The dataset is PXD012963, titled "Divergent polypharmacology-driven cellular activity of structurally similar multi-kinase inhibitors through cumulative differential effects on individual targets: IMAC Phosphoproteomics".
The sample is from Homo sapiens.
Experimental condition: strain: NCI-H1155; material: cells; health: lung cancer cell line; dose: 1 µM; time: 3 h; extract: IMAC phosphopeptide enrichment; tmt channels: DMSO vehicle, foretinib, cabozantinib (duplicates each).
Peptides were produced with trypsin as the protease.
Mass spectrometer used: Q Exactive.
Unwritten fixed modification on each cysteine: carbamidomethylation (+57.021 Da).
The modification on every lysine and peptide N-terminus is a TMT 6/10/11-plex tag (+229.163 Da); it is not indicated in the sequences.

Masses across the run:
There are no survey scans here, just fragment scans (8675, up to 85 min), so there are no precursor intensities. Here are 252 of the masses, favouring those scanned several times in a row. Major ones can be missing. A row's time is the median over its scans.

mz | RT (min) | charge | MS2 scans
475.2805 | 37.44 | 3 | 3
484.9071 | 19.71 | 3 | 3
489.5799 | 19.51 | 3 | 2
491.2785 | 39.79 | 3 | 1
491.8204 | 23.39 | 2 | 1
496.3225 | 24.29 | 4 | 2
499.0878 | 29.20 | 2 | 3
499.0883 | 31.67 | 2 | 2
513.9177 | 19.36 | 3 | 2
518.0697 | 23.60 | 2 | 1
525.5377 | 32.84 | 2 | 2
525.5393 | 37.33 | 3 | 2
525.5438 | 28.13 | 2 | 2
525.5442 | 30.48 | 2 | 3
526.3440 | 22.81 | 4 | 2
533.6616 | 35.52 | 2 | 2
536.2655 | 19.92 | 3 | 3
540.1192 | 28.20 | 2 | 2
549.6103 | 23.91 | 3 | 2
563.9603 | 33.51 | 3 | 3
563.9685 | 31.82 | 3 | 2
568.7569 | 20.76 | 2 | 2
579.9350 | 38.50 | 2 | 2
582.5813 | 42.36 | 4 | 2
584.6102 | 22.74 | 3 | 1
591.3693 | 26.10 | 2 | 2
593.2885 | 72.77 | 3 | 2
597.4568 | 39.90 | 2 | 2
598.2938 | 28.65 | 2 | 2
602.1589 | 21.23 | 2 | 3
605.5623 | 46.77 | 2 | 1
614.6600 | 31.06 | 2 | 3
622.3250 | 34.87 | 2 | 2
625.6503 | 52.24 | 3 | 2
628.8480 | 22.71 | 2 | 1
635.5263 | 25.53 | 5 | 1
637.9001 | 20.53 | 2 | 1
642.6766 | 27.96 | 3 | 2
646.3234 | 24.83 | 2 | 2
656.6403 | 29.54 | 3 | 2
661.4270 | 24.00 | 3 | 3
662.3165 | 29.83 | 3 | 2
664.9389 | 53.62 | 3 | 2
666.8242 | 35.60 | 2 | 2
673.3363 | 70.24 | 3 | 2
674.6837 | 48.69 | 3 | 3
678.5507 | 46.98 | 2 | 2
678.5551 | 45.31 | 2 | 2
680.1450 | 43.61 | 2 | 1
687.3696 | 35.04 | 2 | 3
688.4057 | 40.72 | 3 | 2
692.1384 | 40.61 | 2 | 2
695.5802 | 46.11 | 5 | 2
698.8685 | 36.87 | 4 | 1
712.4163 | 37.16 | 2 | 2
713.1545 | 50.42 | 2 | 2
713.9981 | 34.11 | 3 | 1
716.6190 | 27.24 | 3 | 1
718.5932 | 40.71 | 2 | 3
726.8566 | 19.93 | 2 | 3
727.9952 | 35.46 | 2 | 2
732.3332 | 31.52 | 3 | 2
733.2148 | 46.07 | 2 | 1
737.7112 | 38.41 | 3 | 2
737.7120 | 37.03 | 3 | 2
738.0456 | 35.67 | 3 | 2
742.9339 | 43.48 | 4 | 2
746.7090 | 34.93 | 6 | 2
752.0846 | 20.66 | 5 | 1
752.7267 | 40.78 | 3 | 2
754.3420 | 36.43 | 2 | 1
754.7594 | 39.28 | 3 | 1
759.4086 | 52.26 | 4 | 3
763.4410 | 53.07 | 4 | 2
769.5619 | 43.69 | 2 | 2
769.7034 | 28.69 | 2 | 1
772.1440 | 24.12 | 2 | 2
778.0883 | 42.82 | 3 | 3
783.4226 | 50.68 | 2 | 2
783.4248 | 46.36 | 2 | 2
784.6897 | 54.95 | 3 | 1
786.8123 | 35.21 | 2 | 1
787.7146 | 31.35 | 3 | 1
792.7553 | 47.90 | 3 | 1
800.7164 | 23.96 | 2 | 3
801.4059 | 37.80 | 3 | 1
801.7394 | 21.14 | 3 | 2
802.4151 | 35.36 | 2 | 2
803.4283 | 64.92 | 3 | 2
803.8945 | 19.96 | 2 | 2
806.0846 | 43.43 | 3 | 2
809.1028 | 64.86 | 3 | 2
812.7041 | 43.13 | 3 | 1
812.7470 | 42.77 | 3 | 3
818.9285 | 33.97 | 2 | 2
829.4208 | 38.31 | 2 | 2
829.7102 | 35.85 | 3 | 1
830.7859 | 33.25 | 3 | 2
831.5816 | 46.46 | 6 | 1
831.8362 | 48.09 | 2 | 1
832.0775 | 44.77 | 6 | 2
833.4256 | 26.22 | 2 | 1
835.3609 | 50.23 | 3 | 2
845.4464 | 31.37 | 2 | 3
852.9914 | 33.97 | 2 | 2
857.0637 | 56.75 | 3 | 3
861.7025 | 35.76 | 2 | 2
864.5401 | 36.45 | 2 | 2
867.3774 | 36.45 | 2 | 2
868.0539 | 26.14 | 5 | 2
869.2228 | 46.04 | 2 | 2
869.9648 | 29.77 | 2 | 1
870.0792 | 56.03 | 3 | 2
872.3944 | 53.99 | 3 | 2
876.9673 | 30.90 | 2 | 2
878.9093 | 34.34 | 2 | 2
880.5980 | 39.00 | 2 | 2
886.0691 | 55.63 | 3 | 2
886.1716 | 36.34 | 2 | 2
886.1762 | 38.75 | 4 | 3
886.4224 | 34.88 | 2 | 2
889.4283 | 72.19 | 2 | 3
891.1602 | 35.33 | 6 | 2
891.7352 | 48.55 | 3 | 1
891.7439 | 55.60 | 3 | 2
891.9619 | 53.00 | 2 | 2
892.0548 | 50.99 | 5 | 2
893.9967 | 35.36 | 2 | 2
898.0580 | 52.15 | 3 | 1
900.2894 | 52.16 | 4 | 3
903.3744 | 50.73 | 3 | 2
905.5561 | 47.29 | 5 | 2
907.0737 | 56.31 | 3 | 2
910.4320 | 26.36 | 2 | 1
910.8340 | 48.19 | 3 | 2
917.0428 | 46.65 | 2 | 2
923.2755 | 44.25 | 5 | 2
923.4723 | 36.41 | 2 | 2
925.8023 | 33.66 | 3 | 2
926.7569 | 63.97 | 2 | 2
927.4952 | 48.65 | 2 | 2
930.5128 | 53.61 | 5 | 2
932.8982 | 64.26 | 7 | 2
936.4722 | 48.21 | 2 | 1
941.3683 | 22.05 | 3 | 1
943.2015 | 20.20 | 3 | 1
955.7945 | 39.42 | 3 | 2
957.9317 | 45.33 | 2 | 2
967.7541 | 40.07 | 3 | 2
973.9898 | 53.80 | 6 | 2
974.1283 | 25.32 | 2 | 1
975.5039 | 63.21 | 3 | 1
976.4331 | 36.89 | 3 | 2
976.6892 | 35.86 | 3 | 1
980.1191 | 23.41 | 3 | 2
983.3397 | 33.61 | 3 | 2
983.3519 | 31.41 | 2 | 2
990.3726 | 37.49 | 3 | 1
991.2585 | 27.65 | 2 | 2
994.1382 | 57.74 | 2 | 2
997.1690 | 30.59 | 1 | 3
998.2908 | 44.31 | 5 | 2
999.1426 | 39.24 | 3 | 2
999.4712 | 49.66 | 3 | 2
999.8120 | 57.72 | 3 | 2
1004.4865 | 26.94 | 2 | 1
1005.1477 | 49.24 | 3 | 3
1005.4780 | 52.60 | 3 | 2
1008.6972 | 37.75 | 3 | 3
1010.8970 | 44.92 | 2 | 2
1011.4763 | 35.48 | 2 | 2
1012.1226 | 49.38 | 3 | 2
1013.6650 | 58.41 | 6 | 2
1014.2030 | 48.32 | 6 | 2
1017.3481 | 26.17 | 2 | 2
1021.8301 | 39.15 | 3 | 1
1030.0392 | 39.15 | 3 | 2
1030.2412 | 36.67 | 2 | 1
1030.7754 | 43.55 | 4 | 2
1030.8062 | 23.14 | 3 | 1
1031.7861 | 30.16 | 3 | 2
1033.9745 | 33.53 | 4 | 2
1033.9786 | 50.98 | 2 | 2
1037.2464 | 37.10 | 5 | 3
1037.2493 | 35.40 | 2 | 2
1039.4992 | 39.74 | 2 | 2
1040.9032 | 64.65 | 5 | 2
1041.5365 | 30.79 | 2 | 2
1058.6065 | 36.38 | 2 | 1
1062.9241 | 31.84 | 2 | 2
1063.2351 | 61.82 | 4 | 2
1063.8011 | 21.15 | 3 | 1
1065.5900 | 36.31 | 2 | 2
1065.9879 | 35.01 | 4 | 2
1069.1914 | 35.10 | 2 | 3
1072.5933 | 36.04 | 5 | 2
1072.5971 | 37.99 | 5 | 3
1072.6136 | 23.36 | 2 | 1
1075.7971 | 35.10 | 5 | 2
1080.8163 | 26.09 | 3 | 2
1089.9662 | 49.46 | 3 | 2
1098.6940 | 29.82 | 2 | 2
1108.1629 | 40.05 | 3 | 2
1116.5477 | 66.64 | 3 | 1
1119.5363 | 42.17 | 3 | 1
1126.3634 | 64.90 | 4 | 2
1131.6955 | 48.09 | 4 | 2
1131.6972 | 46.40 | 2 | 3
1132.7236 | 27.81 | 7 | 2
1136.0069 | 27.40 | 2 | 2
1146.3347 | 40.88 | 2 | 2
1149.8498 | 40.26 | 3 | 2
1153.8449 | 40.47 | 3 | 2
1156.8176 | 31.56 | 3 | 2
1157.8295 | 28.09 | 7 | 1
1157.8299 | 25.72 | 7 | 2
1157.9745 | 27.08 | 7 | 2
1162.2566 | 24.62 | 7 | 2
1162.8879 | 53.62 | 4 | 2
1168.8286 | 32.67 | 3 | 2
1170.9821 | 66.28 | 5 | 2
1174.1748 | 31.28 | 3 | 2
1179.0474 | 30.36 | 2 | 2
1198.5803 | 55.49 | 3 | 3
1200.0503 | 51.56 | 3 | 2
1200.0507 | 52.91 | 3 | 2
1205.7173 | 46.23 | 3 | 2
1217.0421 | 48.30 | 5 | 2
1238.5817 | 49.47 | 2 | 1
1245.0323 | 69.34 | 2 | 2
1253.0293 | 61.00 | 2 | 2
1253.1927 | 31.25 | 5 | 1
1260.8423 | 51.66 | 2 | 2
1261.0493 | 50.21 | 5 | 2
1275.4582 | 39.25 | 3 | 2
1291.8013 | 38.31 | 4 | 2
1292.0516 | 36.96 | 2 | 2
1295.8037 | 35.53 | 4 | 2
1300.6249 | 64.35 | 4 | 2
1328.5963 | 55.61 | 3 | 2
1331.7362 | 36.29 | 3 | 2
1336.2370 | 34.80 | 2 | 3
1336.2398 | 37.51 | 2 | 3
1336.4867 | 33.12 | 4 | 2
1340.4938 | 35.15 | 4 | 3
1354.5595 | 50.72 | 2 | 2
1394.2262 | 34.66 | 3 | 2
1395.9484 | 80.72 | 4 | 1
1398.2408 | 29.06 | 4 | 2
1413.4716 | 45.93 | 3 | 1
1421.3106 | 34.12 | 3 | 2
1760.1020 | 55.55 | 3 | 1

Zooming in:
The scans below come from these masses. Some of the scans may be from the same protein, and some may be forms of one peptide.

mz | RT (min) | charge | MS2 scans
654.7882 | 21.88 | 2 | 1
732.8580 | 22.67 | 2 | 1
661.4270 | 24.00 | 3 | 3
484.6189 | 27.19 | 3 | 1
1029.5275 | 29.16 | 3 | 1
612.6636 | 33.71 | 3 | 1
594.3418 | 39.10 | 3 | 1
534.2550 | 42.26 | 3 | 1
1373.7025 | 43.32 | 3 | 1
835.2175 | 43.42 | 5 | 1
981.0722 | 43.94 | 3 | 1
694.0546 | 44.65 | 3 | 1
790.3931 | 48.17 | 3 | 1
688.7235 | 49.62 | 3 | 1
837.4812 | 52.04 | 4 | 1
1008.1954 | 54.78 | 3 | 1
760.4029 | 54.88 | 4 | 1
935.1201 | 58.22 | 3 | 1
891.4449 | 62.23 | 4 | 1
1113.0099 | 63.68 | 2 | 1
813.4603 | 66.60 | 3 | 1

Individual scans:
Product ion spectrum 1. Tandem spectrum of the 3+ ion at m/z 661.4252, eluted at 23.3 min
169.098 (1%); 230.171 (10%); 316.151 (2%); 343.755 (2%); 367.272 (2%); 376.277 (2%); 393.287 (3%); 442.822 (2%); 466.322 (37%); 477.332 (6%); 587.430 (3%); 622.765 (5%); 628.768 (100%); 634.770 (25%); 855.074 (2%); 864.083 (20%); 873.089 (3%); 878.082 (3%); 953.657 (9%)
What it could be:
* KVVVS(+79.97)PTKK (0.99)
Ion assignments:
376.28: y1+
367.27: y2++
466.32: y4++
587.43: b1+
343.76: b2++
393.29: b3++
442.82: b4++
953.66: b5-H3PO4+
477.33: b5-H3PO4++
628.77: precursor-H3PO4+++
230.17: intact tag

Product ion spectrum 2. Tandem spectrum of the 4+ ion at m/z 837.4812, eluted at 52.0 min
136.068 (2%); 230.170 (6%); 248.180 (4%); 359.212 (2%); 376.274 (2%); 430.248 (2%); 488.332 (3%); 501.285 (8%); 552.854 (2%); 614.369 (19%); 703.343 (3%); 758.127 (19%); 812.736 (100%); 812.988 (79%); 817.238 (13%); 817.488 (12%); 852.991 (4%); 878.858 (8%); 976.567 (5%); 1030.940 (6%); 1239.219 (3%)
What it could be:
* EAALPPVS(+79.97)PLKAALSEEELEKK as its M+1 isotope (0.85)
Ion assignments:
376.27: y1+
488.33: y4++
552.85: y5++
852.99: y11++
758.13: y14+++
359.21: b1+
430.25: b2+
501.29: b3+
614.37: b4+
976.57: b8-H3PO4+
812.74: precursor-H3PO4++++
230.17: intact tag
812.99: precursor-H3PO4++++ 13C

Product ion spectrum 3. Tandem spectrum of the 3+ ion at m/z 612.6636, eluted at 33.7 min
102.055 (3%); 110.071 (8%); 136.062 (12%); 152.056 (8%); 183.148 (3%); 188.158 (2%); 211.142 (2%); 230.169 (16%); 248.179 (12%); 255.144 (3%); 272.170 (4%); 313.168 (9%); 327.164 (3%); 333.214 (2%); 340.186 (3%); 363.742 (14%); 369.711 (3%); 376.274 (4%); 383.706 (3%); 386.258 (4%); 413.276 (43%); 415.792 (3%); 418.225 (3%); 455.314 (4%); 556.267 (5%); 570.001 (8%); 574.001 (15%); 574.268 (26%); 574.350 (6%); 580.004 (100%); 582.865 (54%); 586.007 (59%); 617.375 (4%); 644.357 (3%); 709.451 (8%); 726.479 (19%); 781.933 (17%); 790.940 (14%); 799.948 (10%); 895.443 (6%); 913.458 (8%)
What it could be:
* MGSS(+79.97)PLEVPKPR (0.95)
Ion assignments:
272.17: y2+
726.48: y4+
363.74: y4++
413.28: y5++
582.87: y8++
418.23: b2+
255.14: y2-NH3+
709.45: y4-NH3+
574.35: y8-NH3++
617.38: y9-H3PO4++
913.46: b7-H3PO4+
333.21: a1+
580.00: precursor-H3PO4+++
183.15: internal PL-CO
211.14: internal PL
340.19: internal PLE
455.31: internal PK
102.06: imm. E
230.17: intact tag

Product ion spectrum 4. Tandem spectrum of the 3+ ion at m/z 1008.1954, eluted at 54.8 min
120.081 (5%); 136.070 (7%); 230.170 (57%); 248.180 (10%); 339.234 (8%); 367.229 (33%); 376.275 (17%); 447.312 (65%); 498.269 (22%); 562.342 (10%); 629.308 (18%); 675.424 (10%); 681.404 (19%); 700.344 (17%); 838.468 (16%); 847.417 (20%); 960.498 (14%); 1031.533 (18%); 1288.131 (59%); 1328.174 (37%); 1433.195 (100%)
What it could be:
* HMMAFIEQEANEKAEEIDAK as its M+1 isotope (0.99)
Ion assignments:
376.28: y1+
447.31: y2+
562.34: y3+
675.42: y4+
681.40: y8++
838.47: y11++
1031.53: y14++
1328.17: y19++
367.23: b1+
498.27: b2+
629.31: b3+
700.34: b4+
847.42: b5+
960.50: b6+
1288.13: b18++
339.23: a1+
120.08: imm. F
230.17: intact tag

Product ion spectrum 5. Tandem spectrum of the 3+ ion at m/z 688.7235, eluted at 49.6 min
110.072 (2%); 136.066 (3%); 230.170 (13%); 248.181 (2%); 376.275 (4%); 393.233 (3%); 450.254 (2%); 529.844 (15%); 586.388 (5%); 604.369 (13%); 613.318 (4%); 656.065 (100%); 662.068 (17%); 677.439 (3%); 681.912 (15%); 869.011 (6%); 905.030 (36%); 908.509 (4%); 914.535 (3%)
What it could be:
* YGYLS(+79.97)LPKPMK (0.99)
Ion assignments:
376.28: y1+
604.37: y3+
529.84: y5++
586.39: y6++
393.23: b1+
450.25: b2+
613.32: b3+
677.44: y8-H3PO4++
908.51: b6-H3PO4+
681.91: b8-H3PO4++
656.07: precursor-H3PO4+++
230.17: intact tag

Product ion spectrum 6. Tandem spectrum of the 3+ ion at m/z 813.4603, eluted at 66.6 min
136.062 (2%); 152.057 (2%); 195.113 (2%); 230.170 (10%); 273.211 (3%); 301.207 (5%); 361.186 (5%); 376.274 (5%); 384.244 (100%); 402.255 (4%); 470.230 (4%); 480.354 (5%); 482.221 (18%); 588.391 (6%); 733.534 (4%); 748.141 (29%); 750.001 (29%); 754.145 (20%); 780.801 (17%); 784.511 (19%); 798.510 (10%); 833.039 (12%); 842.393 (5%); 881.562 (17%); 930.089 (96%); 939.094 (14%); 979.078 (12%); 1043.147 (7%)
What it could be:
* AT(+79.97)PPPS(+79.97)PLLSELLKK (0.99)
Ion assignments:
376.27: y1+
733.53: y2+
480.35: y4++
588.39: y6++
750.00: y9++
979.08: y13++
301.21: b1+
482.22: b2+
784.51: y10-H3PO4++
833.04: y11-H3PO4++
881.56: y12-H3PO4++
930.09: y13-H3PO4++
384.24: b2-H3PO4+
842.39: b6-H3PO4+
273.21: a1+
780.80: precursor-H3PO4+++
195.11: internal PP
230.17: intact tag

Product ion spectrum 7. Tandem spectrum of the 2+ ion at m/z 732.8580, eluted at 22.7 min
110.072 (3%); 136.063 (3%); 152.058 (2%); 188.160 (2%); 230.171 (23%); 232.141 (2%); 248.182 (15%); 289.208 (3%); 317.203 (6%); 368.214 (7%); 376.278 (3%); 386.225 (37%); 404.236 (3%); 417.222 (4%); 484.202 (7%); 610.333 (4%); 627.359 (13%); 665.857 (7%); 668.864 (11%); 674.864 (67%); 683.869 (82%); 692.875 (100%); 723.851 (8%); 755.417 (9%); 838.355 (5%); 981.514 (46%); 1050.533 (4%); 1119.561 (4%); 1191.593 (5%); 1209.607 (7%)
What it could be:
* SS(+79.97)PEQPIGQGR (0.99)
Ion assignments:
232.14: y2+
417.22: y4+
627.36: y6+
755.42: y7+
981.51: y9+
317.20: b1+
484.20: b2+
838.36: b5+
610.33: y6-NH3+
1050.53: y10-H3PO4+
386.23: b2-H3PO4+
289.21: a1+
683.87: precursor-H3PO4++
723.85: precursor-H2O++
230.17: intact tag

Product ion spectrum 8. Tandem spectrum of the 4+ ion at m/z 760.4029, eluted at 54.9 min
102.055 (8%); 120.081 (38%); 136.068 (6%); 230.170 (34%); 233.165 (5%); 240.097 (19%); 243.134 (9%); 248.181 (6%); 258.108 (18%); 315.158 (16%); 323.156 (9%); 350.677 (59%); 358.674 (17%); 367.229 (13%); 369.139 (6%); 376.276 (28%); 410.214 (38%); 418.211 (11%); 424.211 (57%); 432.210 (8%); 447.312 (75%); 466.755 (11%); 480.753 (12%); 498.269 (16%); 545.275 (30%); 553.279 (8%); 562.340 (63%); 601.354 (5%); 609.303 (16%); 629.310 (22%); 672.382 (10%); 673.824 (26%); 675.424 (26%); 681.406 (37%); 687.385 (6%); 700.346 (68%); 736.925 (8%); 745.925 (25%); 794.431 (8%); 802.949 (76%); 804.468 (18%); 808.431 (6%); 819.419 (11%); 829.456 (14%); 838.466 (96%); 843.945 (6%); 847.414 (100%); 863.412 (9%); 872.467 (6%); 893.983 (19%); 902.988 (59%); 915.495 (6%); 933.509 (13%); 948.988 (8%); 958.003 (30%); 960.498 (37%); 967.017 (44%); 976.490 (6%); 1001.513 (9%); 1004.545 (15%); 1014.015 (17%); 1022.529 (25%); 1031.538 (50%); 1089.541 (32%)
What it could be:
* HMM(+15.99)AFIEQEANEKAEEIDAK as its M+1 isotope (0.95)
Ion assignments:
376.28: y1+
447.31: y2+
562.34: y3+
675.42: y4+
804.47: y5+
933.51: y6+
1004.55: y7+
681.41: y8++
745.93: y9++
802.95: y10++
838.47: y11++
902.99: y12++
967.02: y13++
1031.54: y14++
367.23: b1+
498.27: b2+
323.16: b3++
358.67: b4++
863.41: b5+
432.21: b5++
976.49: b6+
915.50: y6-H2O+
736.93: y9-H2O++
794.43: y10-NH3++
829.46: y11-H2O++
893.98: y12-H2O++
1022.53: y14-H2O++
240.10: internal EQ-H2O
243.13: internal IE
258.11: internal EQ
601.35: internal NEK
687.39: internal EKAE
102.06: imm. E
120.08: imm. F
230.17: intact tag

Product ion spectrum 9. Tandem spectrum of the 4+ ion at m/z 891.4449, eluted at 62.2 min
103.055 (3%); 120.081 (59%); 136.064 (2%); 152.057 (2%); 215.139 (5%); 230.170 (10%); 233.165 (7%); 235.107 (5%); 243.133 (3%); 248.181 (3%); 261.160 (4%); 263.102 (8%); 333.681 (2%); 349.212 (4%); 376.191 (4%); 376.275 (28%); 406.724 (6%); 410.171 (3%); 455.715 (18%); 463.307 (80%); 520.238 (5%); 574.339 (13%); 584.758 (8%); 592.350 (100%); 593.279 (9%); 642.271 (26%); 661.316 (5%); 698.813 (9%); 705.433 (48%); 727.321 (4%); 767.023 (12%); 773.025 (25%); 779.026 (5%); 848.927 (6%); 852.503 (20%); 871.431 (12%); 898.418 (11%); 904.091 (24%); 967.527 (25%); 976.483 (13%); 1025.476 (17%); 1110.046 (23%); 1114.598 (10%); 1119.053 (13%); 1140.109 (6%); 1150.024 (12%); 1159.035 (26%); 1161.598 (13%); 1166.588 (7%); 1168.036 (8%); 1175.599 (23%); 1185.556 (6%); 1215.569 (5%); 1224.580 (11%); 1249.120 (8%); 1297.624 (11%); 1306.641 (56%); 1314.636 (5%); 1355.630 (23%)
What it could be:
* IRS(+79.97)EDEEDLGNARPSAPSTLFDFLESK as its M+1 isotope (0.99)
Ion assignments:
376.28: y1+
463.31: y2+
592.35: y3+
705.43: y4+
852.50: y5+
967.53: y6+
1114.60: y7+
1140.11: y19++
333.68: b3++
455.72: b5++
520.24: b6++
584.76: b7++
642.27: b8++
698.81: b9++
727.32: b10++
1025.48: b16++
1168.04: b19++
779.03: b19+++
1224.58: b20++
1355.63: b22++
904.09: b22+++
574.34: y3-H2O+
349.21: b4-H3PO4++
406.72: b5-H3PO4++
1185.56: b8-H3PO4+
593.28: b8-H3PO4++
848.93: b13-H3PO4++
976.48: b16-H3PO4++
1119.05: b19-H3PO4++
1159.04: b19-H2O++
1175.60: b20-H3PO4++
1215.57: b20-H2O++
1249.12: b21-H3PO4++
1306.64: b22-H3PO4++
215.14: internal TL
233.17: internal LF-CO
235.11: internal FD-CO
243.13: internal LE
261.16: internal LF
263.10: internal FD
410.17: internal FDF
661.32: internal PSTLFD
120.08: imm. F
230.17: intact tag

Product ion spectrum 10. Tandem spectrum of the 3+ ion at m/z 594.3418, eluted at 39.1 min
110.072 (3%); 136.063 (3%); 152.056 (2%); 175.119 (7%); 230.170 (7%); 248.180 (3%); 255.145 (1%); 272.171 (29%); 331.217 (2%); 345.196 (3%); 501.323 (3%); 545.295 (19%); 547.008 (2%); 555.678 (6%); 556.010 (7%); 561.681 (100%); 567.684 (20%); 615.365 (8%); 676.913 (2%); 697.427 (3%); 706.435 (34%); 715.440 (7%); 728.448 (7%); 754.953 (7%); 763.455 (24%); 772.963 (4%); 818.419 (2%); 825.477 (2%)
What it could be:
* TVANLLSGKS(+79.97)PR (0.90)
* TVANLLS(+79.97)GKSPR (0.05)
The site of the modification is ambiguous.
Ion assignments under the best match:
175.12: y1+
272.17: y2+
331.22: b1+
501.32: b3+
615.37: b4+
728.45: b5+
255.15: y2-NH3+
676.91: y11-H3PO4++
706.44: b10-H3PO4++
561.68: precursor-H3PO4+++
230.17: intact tag

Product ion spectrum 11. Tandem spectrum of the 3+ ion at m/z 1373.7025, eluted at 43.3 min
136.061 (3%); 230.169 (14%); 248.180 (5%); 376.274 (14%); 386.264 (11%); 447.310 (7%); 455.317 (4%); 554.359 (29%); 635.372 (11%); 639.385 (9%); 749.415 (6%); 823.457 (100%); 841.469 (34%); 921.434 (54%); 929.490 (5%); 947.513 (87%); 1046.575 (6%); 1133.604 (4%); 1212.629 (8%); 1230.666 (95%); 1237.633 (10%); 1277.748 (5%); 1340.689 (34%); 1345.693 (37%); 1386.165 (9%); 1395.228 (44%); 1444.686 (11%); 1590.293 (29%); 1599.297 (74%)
What it could be:
* RVS(+79.97)GPDPKPGSNCSPAQSVLSEVPSVPTNGMAK as its M+1 isotope (0.65)
* RVS(+79.97)GPDPKPGSN(+0.98)CSPAQSVLSEVPSVPTNGMAK (0.10)
* RVS(+79.97)GPDPKPGSNCSPAQ(+0.98)SVLSEVPSVPTNGMAK (0.05)
The 1 Da shift has two readings: isotope or deamidation.
Ion assignments under the best match:
376.27: y1+
447.31: y2+
635.37: y4+
749.42: y5+
947.51: y7+
1046.58: y8+
1133.60: y9+
1230.67: y10+
921.43: b6+
554.36: b3-H3PO4+
823.46: b6-H3PO4+
639.39: b8-H3PO4++
1386.17: b22-H2O++
455.32: internal PK
230.17: intact tag

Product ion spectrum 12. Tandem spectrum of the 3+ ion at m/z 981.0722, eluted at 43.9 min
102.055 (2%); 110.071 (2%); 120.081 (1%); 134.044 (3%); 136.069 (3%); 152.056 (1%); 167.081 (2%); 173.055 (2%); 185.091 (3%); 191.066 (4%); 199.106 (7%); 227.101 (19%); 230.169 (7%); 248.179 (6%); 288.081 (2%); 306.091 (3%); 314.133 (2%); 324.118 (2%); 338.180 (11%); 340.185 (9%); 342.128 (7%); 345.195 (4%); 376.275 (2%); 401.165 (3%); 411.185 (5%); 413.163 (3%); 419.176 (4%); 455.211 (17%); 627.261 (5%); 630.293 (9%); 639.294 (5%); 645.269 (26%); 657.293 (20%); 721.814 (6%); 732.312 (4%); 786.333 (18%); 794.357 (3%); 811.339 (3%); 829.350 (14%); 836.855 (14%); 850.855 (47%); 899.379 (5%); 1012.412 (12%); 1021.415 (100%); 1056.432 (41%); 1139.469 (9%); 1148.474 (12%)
What it could be:
* DEEERYFDEEEPEDAPSPELDGD (0.99)
Ion assignments:
134.04: y1+
191.07: y2+
306.09: y3+
419.18: y4+
645.27: y6+
829.35: y8+
345.20: b1+
732.31: b4+
657.29: b8++
721.81: b9++
786.33: b10++
850.86: b11++
899.38: b12++
1021.42: b14++
173.06: y2-H2O+
288.08: y3-H2O+
401.17: y4-H2O+
627.26: y6-H2O+
811.34: y8-H2O+
1012.41: b14-H2O++
167.08: internal PS-H2O
185.09: internal PS
199.11: internal EP-CO
227.10: internal EP
314.13: internal SPE
324.12: internal PED-H2O
340.19: internal PEL
342.13: internal PED
411.19: internal PSPE
413.16: internal PEDA
455.21: internal PELD
639.29: internal PSPELD
102.06: imm. E
120.08: imm. F
230.17: intact tag

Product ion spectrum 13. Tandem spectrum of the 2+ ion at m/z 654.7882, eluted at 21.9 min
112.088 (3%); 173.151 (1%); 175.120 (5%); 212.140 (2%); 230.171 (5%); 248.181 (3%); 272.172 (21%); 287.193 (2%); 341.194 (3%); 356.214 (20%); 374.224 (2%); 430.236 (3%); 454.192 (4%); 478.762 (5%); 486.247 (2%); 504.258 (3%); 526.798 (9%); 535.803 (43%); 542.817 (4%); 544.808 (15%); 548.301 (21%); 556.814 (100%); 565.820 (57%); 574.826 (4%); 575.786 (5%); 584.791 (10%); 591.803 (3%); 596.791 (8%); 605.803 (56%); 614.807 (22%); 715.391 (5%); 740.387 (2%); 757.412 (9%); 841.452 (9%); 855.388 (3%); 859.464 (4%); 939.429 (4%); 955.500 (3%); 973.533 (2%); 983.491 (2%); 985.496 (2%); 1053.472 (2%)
What it could be:
* GS(+79.97)PRYS(+79.97)PR (0.99)
Ion assignments:
175.12: y1+
272.17: y2+
855.39: y6+
287.19: b1+
454.19: b2+
341.19: y3-H3PO4+
504.26: y4-H3PO4+
757.41: y6-H3PO4+
356.21: b2-H3PO4+
939.43: b6-H3PO4+
605.80: precursor-H3PO4++
112.09: imm. R-NH3
230.17: intact tag

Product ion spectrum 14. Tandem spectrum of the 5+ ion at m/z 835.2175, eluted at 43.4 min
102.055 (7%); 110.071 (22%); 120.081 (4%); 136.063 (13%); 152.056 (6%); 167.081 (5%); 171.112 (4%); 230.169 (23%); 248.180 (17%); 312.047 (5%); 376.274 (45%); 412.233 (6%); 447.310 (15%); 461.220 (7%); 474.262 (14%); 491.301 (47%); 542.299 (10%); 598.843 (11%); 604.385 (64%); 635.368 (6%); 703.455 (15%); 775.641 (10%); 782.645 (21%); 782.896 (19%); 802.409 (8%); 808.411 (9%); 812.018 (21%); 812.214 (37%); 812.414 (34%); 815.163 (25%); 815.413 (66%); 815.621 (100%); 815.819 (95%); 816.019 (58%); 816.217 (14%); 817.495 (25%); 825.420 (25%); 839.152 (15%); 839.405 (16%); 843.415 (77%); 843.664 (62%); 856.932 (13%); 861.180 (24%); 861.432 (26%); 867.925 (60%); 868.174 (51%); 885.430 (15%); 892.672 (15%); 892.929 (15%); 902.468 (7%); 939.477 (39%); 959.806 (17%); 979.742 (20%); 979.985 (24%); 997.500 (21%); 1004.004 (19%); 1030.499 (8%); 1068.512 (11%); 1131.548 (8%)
What it could be:
* EFEENGLEKDLDEEGS(+79.97)EKELHENVLDK as its M+1 isotope (0.90)
Ion assignments:
376.27: y1+
491.30: y2+
604.39: y3+
703.46: y4+
817.50: y5+
542.30: y7++
598.84: y8++
825.42: b10++
939.48: b12++
1004.00: b13++
1068.51: b14++
1030.50: b7-H2O+
1131.55: b16-H3PO4++
102.06: imm. E
110.07: imm. H
120.08: imm. F
230.17: intact tag

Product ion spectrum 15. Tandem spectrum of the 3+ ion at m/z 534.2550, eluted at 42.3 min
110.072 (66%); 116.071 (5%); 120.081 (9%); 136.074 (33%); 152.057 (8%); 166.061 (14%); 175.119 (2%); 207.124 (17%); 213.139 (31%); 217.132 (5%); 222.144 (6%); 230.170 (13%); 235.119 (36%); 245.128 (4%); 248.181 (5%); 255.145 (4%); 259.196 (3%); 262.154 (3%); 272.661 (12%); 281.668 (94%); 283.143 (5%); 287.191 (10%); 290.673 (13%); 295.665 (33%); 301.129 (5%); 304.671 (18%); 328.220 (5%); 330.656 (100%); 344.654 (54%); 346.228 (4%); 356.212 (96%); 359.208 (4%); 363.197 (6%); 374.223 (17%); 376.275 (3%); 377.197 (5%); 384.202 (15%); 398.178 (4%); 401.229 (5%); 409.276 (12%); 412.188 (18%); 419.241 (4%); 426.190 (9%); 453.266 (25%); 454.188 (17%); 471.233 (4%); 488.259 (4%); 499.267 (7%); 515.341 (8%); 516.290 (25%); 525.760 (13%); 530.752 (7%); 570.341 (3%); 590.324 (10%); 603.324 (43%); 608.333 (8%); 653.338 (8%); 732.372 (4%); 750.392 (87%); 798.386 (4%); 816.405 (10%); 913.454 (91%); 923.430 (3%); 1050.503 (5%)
What it could be:
* GS(+79.97)PHYFSPFRP (0.99)
Ion assignments:
116.07: y1+
419.24: y3+
516.29: y4+
603.32: y5+
750.39: y6+
913.45: y7+
1050.50: y8+
525.76: y8++
287.19: b1+
454.19: b2+
344.65: b4++
426.19: b5++
255.15: y2-NH3+
401.23: y3-H2O+
499.27: y4-NH3+
356.21: b2-H3PO4+
453.27: b3-H3PO4+
590.32: b4-H3PO4+
295.67: b4-H3PO4++
377.20: b5-H3PO4++
259.20: a1+
207.12: internal PH-CO
217.13: internal PF-CO
235.12: internal PH
245.13: internal PF
301.13: internal HY
488.26: internal SPFR
110.07: imm. H
120.08: imm. F
136.07: imm. Y
230.17: intact tag

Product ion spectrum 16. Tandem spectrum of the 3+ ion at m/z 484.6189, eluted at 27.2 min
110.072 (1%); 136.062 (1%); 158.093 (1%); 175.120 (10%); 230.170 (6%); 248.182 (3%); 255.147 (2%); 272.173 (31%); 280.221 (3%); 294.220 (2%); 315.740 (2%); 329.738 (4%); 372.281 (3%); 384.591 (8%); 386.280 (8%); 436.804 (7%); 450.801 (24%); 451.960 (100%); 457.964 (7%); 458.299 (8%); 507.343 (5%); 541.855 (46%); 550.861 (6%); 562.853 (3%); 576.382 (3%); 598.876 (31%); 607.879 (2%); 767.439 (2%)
What it could be:
* KALEIS(+79.97)PR (0.99)
Ion assignments:
175.12: y1+
272.17: y2+
294.22: b1++
329.74: b2++
386.28: b3++
450.80: b4++
507.34: b5++
158.09: y1-NH3+
255.15: y2-NH3+
767.44: y7-H3PO4+
541.86: b6-H3PO4++
451.96: precursor-H3PO4+++
230.17: intact tag

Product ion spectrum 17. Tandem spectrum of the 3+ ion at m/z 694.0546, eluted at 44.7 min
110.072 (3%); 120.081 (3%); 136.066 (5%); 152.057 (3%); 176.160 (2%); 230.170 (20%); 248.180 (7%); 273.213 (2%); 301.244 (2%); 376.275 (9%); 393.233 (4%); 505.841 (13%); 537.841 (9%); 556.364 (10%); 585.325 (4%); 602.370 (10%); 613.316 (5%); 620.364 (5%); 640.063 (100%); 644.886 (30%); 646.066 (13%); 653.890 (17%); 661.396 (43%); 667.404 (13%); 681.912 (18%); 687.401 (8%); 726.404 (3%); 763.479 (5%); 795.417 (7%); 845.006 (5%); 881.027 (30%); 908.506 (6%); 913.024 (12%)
Against scan 5, this peptide measures about 15.99 Da heavier. The peaks in common include scan 5's b1+, b3+ and y1+. Moved by the same mass, divided by the ion's charge: that scan's y3+ to 620.36, y5++ to 537.84.
What it could be:
* YGYLS(+79.97)LPKPM(+15.99)K (0.99)
Ion assignments:
376.28: y1+
620.36: y3+
537.84: y5++
393.23: b1+
613.32: b3+
726.40: b4+
556.36: y3-CH4SO+
505.84: y5-CH4SO++
795.42: b5-H3PO4+
908.51: b6-H3PO4+
681.91: b8-H3PO4++
585.33: a3+
661.40: precursor-H3PO4+++
230.17: intact tag

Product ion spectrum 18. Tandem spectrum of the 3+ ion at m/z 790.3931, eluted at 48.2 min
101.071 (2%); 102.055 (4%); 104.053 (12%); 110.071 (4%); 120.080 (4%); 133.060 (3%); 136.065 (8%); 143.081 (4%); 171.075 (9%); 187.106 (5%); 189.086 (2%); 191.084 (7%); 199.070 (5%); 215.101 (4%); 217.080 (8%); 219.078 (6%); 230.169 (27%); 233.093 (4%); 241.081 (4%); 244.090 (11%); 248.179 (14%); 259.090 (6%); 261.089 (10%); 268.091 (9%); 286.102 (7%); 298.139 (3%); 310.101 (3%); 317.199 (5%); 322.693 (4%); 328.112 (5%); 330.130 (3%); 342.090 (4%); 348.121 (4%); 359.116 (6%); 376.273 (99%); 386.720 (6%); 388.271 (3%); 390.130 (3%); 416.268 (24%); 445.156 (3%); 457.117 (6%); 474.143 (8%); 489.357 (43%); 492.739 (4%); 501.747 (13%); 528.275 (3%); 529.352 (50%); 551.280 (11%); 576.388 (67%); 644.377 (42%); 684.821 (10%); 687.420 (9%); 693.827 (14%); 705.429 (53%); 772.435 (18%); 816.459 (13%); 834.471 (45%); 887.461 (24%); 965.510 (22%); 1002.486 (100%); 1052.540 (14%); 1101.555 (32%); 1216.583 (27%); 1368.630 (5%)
What it could be:
* SVLDQDDVDTSMEESLK (0.99)
Ion assignments:
376.27: y1+
489.36: y2+
576.39: y3+
705.43: y4+
834.47: y5+
965.51: y6+
1052.54: y7+
317.20: b1+
416.27: b2+
529.35: b3+
644.38: b4+
772.44: b5+
887.46: b6+
1002.49: b7+
1101.56: b8+
1216.58: b9+
687.42: y4-H2O+
816.46: y5-H2O+
388.27: a2+
171.08: internal TS-H2O
187.11: internal DV-CO
189.09: internal TS
191.08: internal SM-CO
199.07: internal DT-H2O
215.10: internal DV
217.08: internal DT
219.08: internal SM
233.09: internal ME-CO
241.08: internal EE-H2O
244.09: internal DQ
259.09: internal EE
261.09: internal ME
348.12: internal SME
359.12: internal DQD
390.13: internal MEE
445.16: internal DDVD
474.14: internal DQDD
101.07: imm. Q
102.06: imm. E
104.05: imm. M
230.17: intact tag

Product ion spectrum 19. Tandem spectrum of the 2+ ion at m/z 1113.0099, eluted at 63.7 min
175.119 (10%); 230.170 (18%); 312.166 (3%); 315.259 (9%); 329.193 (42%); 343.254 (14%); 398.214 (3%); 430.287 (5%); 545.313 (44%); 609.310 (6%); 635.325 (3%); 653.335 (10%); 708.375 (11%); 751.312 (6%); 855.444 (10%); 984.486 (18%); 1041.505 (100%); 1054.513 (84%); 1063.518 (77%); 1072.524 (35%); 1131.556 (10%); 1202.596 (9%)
What it could be:
* ISDYFEFAGGSAPGTS(+79.97)PGR (0.95)
Ion assignments:
175.12: y1+
329.19: y3+
751.31: y7+
343.25: b1+
430.29: b2+
545.31: b3+
708.38: b4+
855.44: b5+
984.49: b6+
1131.56: b7+
1202.60: b8+
312.17: y3-NH3+
398.21: y4-H3PO4+
653.34: y7-H3PO4+
315.26: a1+
230.17: intact tag

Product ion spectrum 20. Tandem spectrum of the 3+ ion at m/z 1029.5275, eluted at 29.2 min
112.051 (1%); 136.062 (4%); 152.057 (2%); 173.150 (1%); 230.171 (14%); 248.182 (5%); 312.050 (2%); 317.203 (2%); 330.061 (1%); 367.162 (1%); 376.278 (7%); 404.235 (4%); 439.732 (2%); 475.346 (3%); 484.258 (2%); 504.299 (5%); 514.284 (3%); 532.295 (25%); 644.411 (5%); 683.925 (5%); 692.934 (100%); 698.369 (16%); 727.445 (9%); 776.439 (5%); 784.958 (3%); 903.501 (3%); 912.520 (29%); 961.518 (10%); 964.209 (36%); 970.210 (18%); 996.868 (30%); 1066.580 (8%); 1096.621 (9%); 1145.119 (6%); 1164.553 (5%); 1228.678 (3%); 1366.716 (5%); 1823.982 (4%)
What it could be:
* SSQPS(+79.97)PTAVPASDS(+79.97)PPTKQEVK as its M+1 isotope (0.98)
Ion assignments:
376.28: y1+
475.35: y2+
644.41: y7++
692.93: y8++
776.44: y9++
961.52: y13++
317.20: b1+
404.24: b2+
532.30: b3+
1164.55: b9+
683.93: y8-H2O++
727.45: y9-H3PO4++
784.96: y10-H3PO4++
912.52: y13-H3PO4++
1096.62: y17-H3PO4++
514.28: b3-H2O+
698.37: b5-H3PO4+
1066.58: b9-H3PO4+
504.30: a3+
230.17: intact tag

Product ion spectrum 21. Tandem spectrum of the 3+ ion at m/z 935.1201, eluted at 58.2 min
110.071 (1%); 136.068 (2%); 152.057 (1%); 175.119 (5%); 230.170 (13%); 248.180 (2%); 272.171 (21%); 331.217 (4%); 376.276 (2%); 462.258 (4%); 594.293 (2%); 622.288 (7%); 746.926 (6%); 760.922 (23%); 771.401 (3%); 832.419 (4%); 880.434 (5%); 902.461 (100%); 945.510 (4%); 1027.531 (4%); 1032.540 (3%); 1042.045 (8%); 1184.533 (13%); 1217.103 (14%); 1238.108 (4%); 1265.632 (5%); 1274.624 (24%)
What it could be:
* TMCPLLSMKPGEYSYFS(+79.97)PR as its M+1 isotope (0.95)
* TMCPLLSMKPGEYS(+79.97)YFSPR as its M+1 isotope (0.05)
The site of the modification is ambiguous.
Ion assignments under the best match:
175.12: y1+
272.17: y2+
331.22: b1+
462.26: b2+
622.29: b3+
832.42: b5+
945.51: b6+
1032.54: b7+
760.92: b9++
1027.53: b14++
1184.53: y10-H3PO4+
771.40: y11-H3PO4++
880.43: y13-H3PO4++
1042.05: y16-H3PO4++
1217.10: b17-H3PO4++
1265.63: b18-H3PO4++
594.29: a3+
230.17: intact tag

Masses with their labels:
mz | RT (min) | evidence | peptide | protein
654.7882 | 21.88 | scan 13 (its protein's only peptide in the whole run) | GS(+79.97)PRYS(+79.97)PR | SRSF1 (rests on one peptide)
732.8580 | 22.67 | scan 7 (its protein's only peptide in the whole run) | SS(+79.97)PEQPIGQGR | INTS1 (rests on one peptide)
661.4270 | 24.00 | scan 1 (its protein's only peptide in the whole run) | KVVVS(+79.97)PTKK | NCL (rests on one peptide)
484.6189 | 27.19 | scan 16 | KALEIS(+79.97)PR | SLX4
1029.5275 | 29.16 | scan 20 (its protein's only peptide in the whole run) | SSQPS(+79.97)PTAVPASDS(+79.97)PPTKQEVK as its M+1 isotope | MAP7D1 (rests on one peptide)
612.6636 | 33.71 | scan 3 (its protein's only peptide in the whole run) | MGSS(+79.97)PLEVPKPR | MTMR14 (rests on one peptide)
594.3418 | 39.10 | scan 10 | TVANLLSGKS(+79.97)PR (site uncertain) | TCOF1
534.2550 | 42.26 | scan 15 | GS(+79.97)PHYFSPFRP | SRSF9
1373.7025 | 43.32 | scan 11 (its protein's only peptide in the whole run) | RVS(+79.97)GPDPKPGSNCSPAQSVLSEVPSVPTNGMAK as its M+1 isotope (uncertain) | UBA1, if the peptide is right (rests on one peptide)
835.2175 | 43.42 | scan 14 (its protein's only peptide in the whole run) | EFEENGLEKDLDEEGS(+79.97)EKELHENVLDK as its M+1 isotope | HTATSF1 (rests on one peptide)
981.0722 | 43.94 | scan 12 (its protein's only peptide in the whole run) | DEEERYFDEEEPEDAPSPELDGD | CCDC97 (rests on one peptide)
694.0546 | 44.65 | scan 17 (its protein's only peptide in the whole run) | YGYLS(+79.97)LPKPM(+15.99)K | CTNNAL1 (rests on one peptide)
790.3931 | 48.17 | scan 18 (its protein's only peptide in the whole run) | SVLDQDDVDTSMEESLK | SYNE2 (rests on one peptide)
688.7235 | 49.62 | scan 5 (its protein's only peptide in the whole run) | YGYLS(+79.97)LPKPMK | CTNNAL1 (rests on one peptide)
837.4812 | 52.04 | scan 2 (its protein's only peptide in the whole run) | EAALPPVS(+79.97)PLKAALSEEELEKK as its M+1 isotope | EIF4G1 (rests on one peptide)
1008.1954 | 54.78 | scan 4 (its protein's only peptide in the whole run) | HMMAFIEQEANEKAEEIDAK as its M+1 isotope | ATP6V1E1 (or a close relative) (rests on one peptide)
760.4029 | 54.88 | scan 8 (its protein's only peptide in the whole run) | HMM(+15.99)AFIEQEANEKAEEIDAK as its M+1 isotope | ATP6V1E1 (or a close relative) (rests on one peptide)
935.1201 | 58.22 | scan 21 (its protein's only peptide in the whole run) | TMCPLLSMKPGEYSYFS(+79.97)PR as its M+1 isotope (site uncertain) | NCAPH (rests on one peptide)
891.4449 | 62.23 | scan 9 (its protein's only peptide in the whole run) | IRS(+79.97)EDEEDLGNARPSAPSTLFDFLESK as its M+1 isotope | TDRD3 (rests on one peptide)
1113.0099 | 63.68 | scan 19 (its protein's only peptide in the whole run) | ISDYFEFAGGSAPGTS(+79.97)PGR | TLK2 (rests on one peptide)
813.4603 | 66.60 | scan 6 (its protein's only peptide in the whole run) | AT(+79.97)PPPS(+79.97)PLLSELLKK | BRD8 (or a close relative) (rests on one peptide)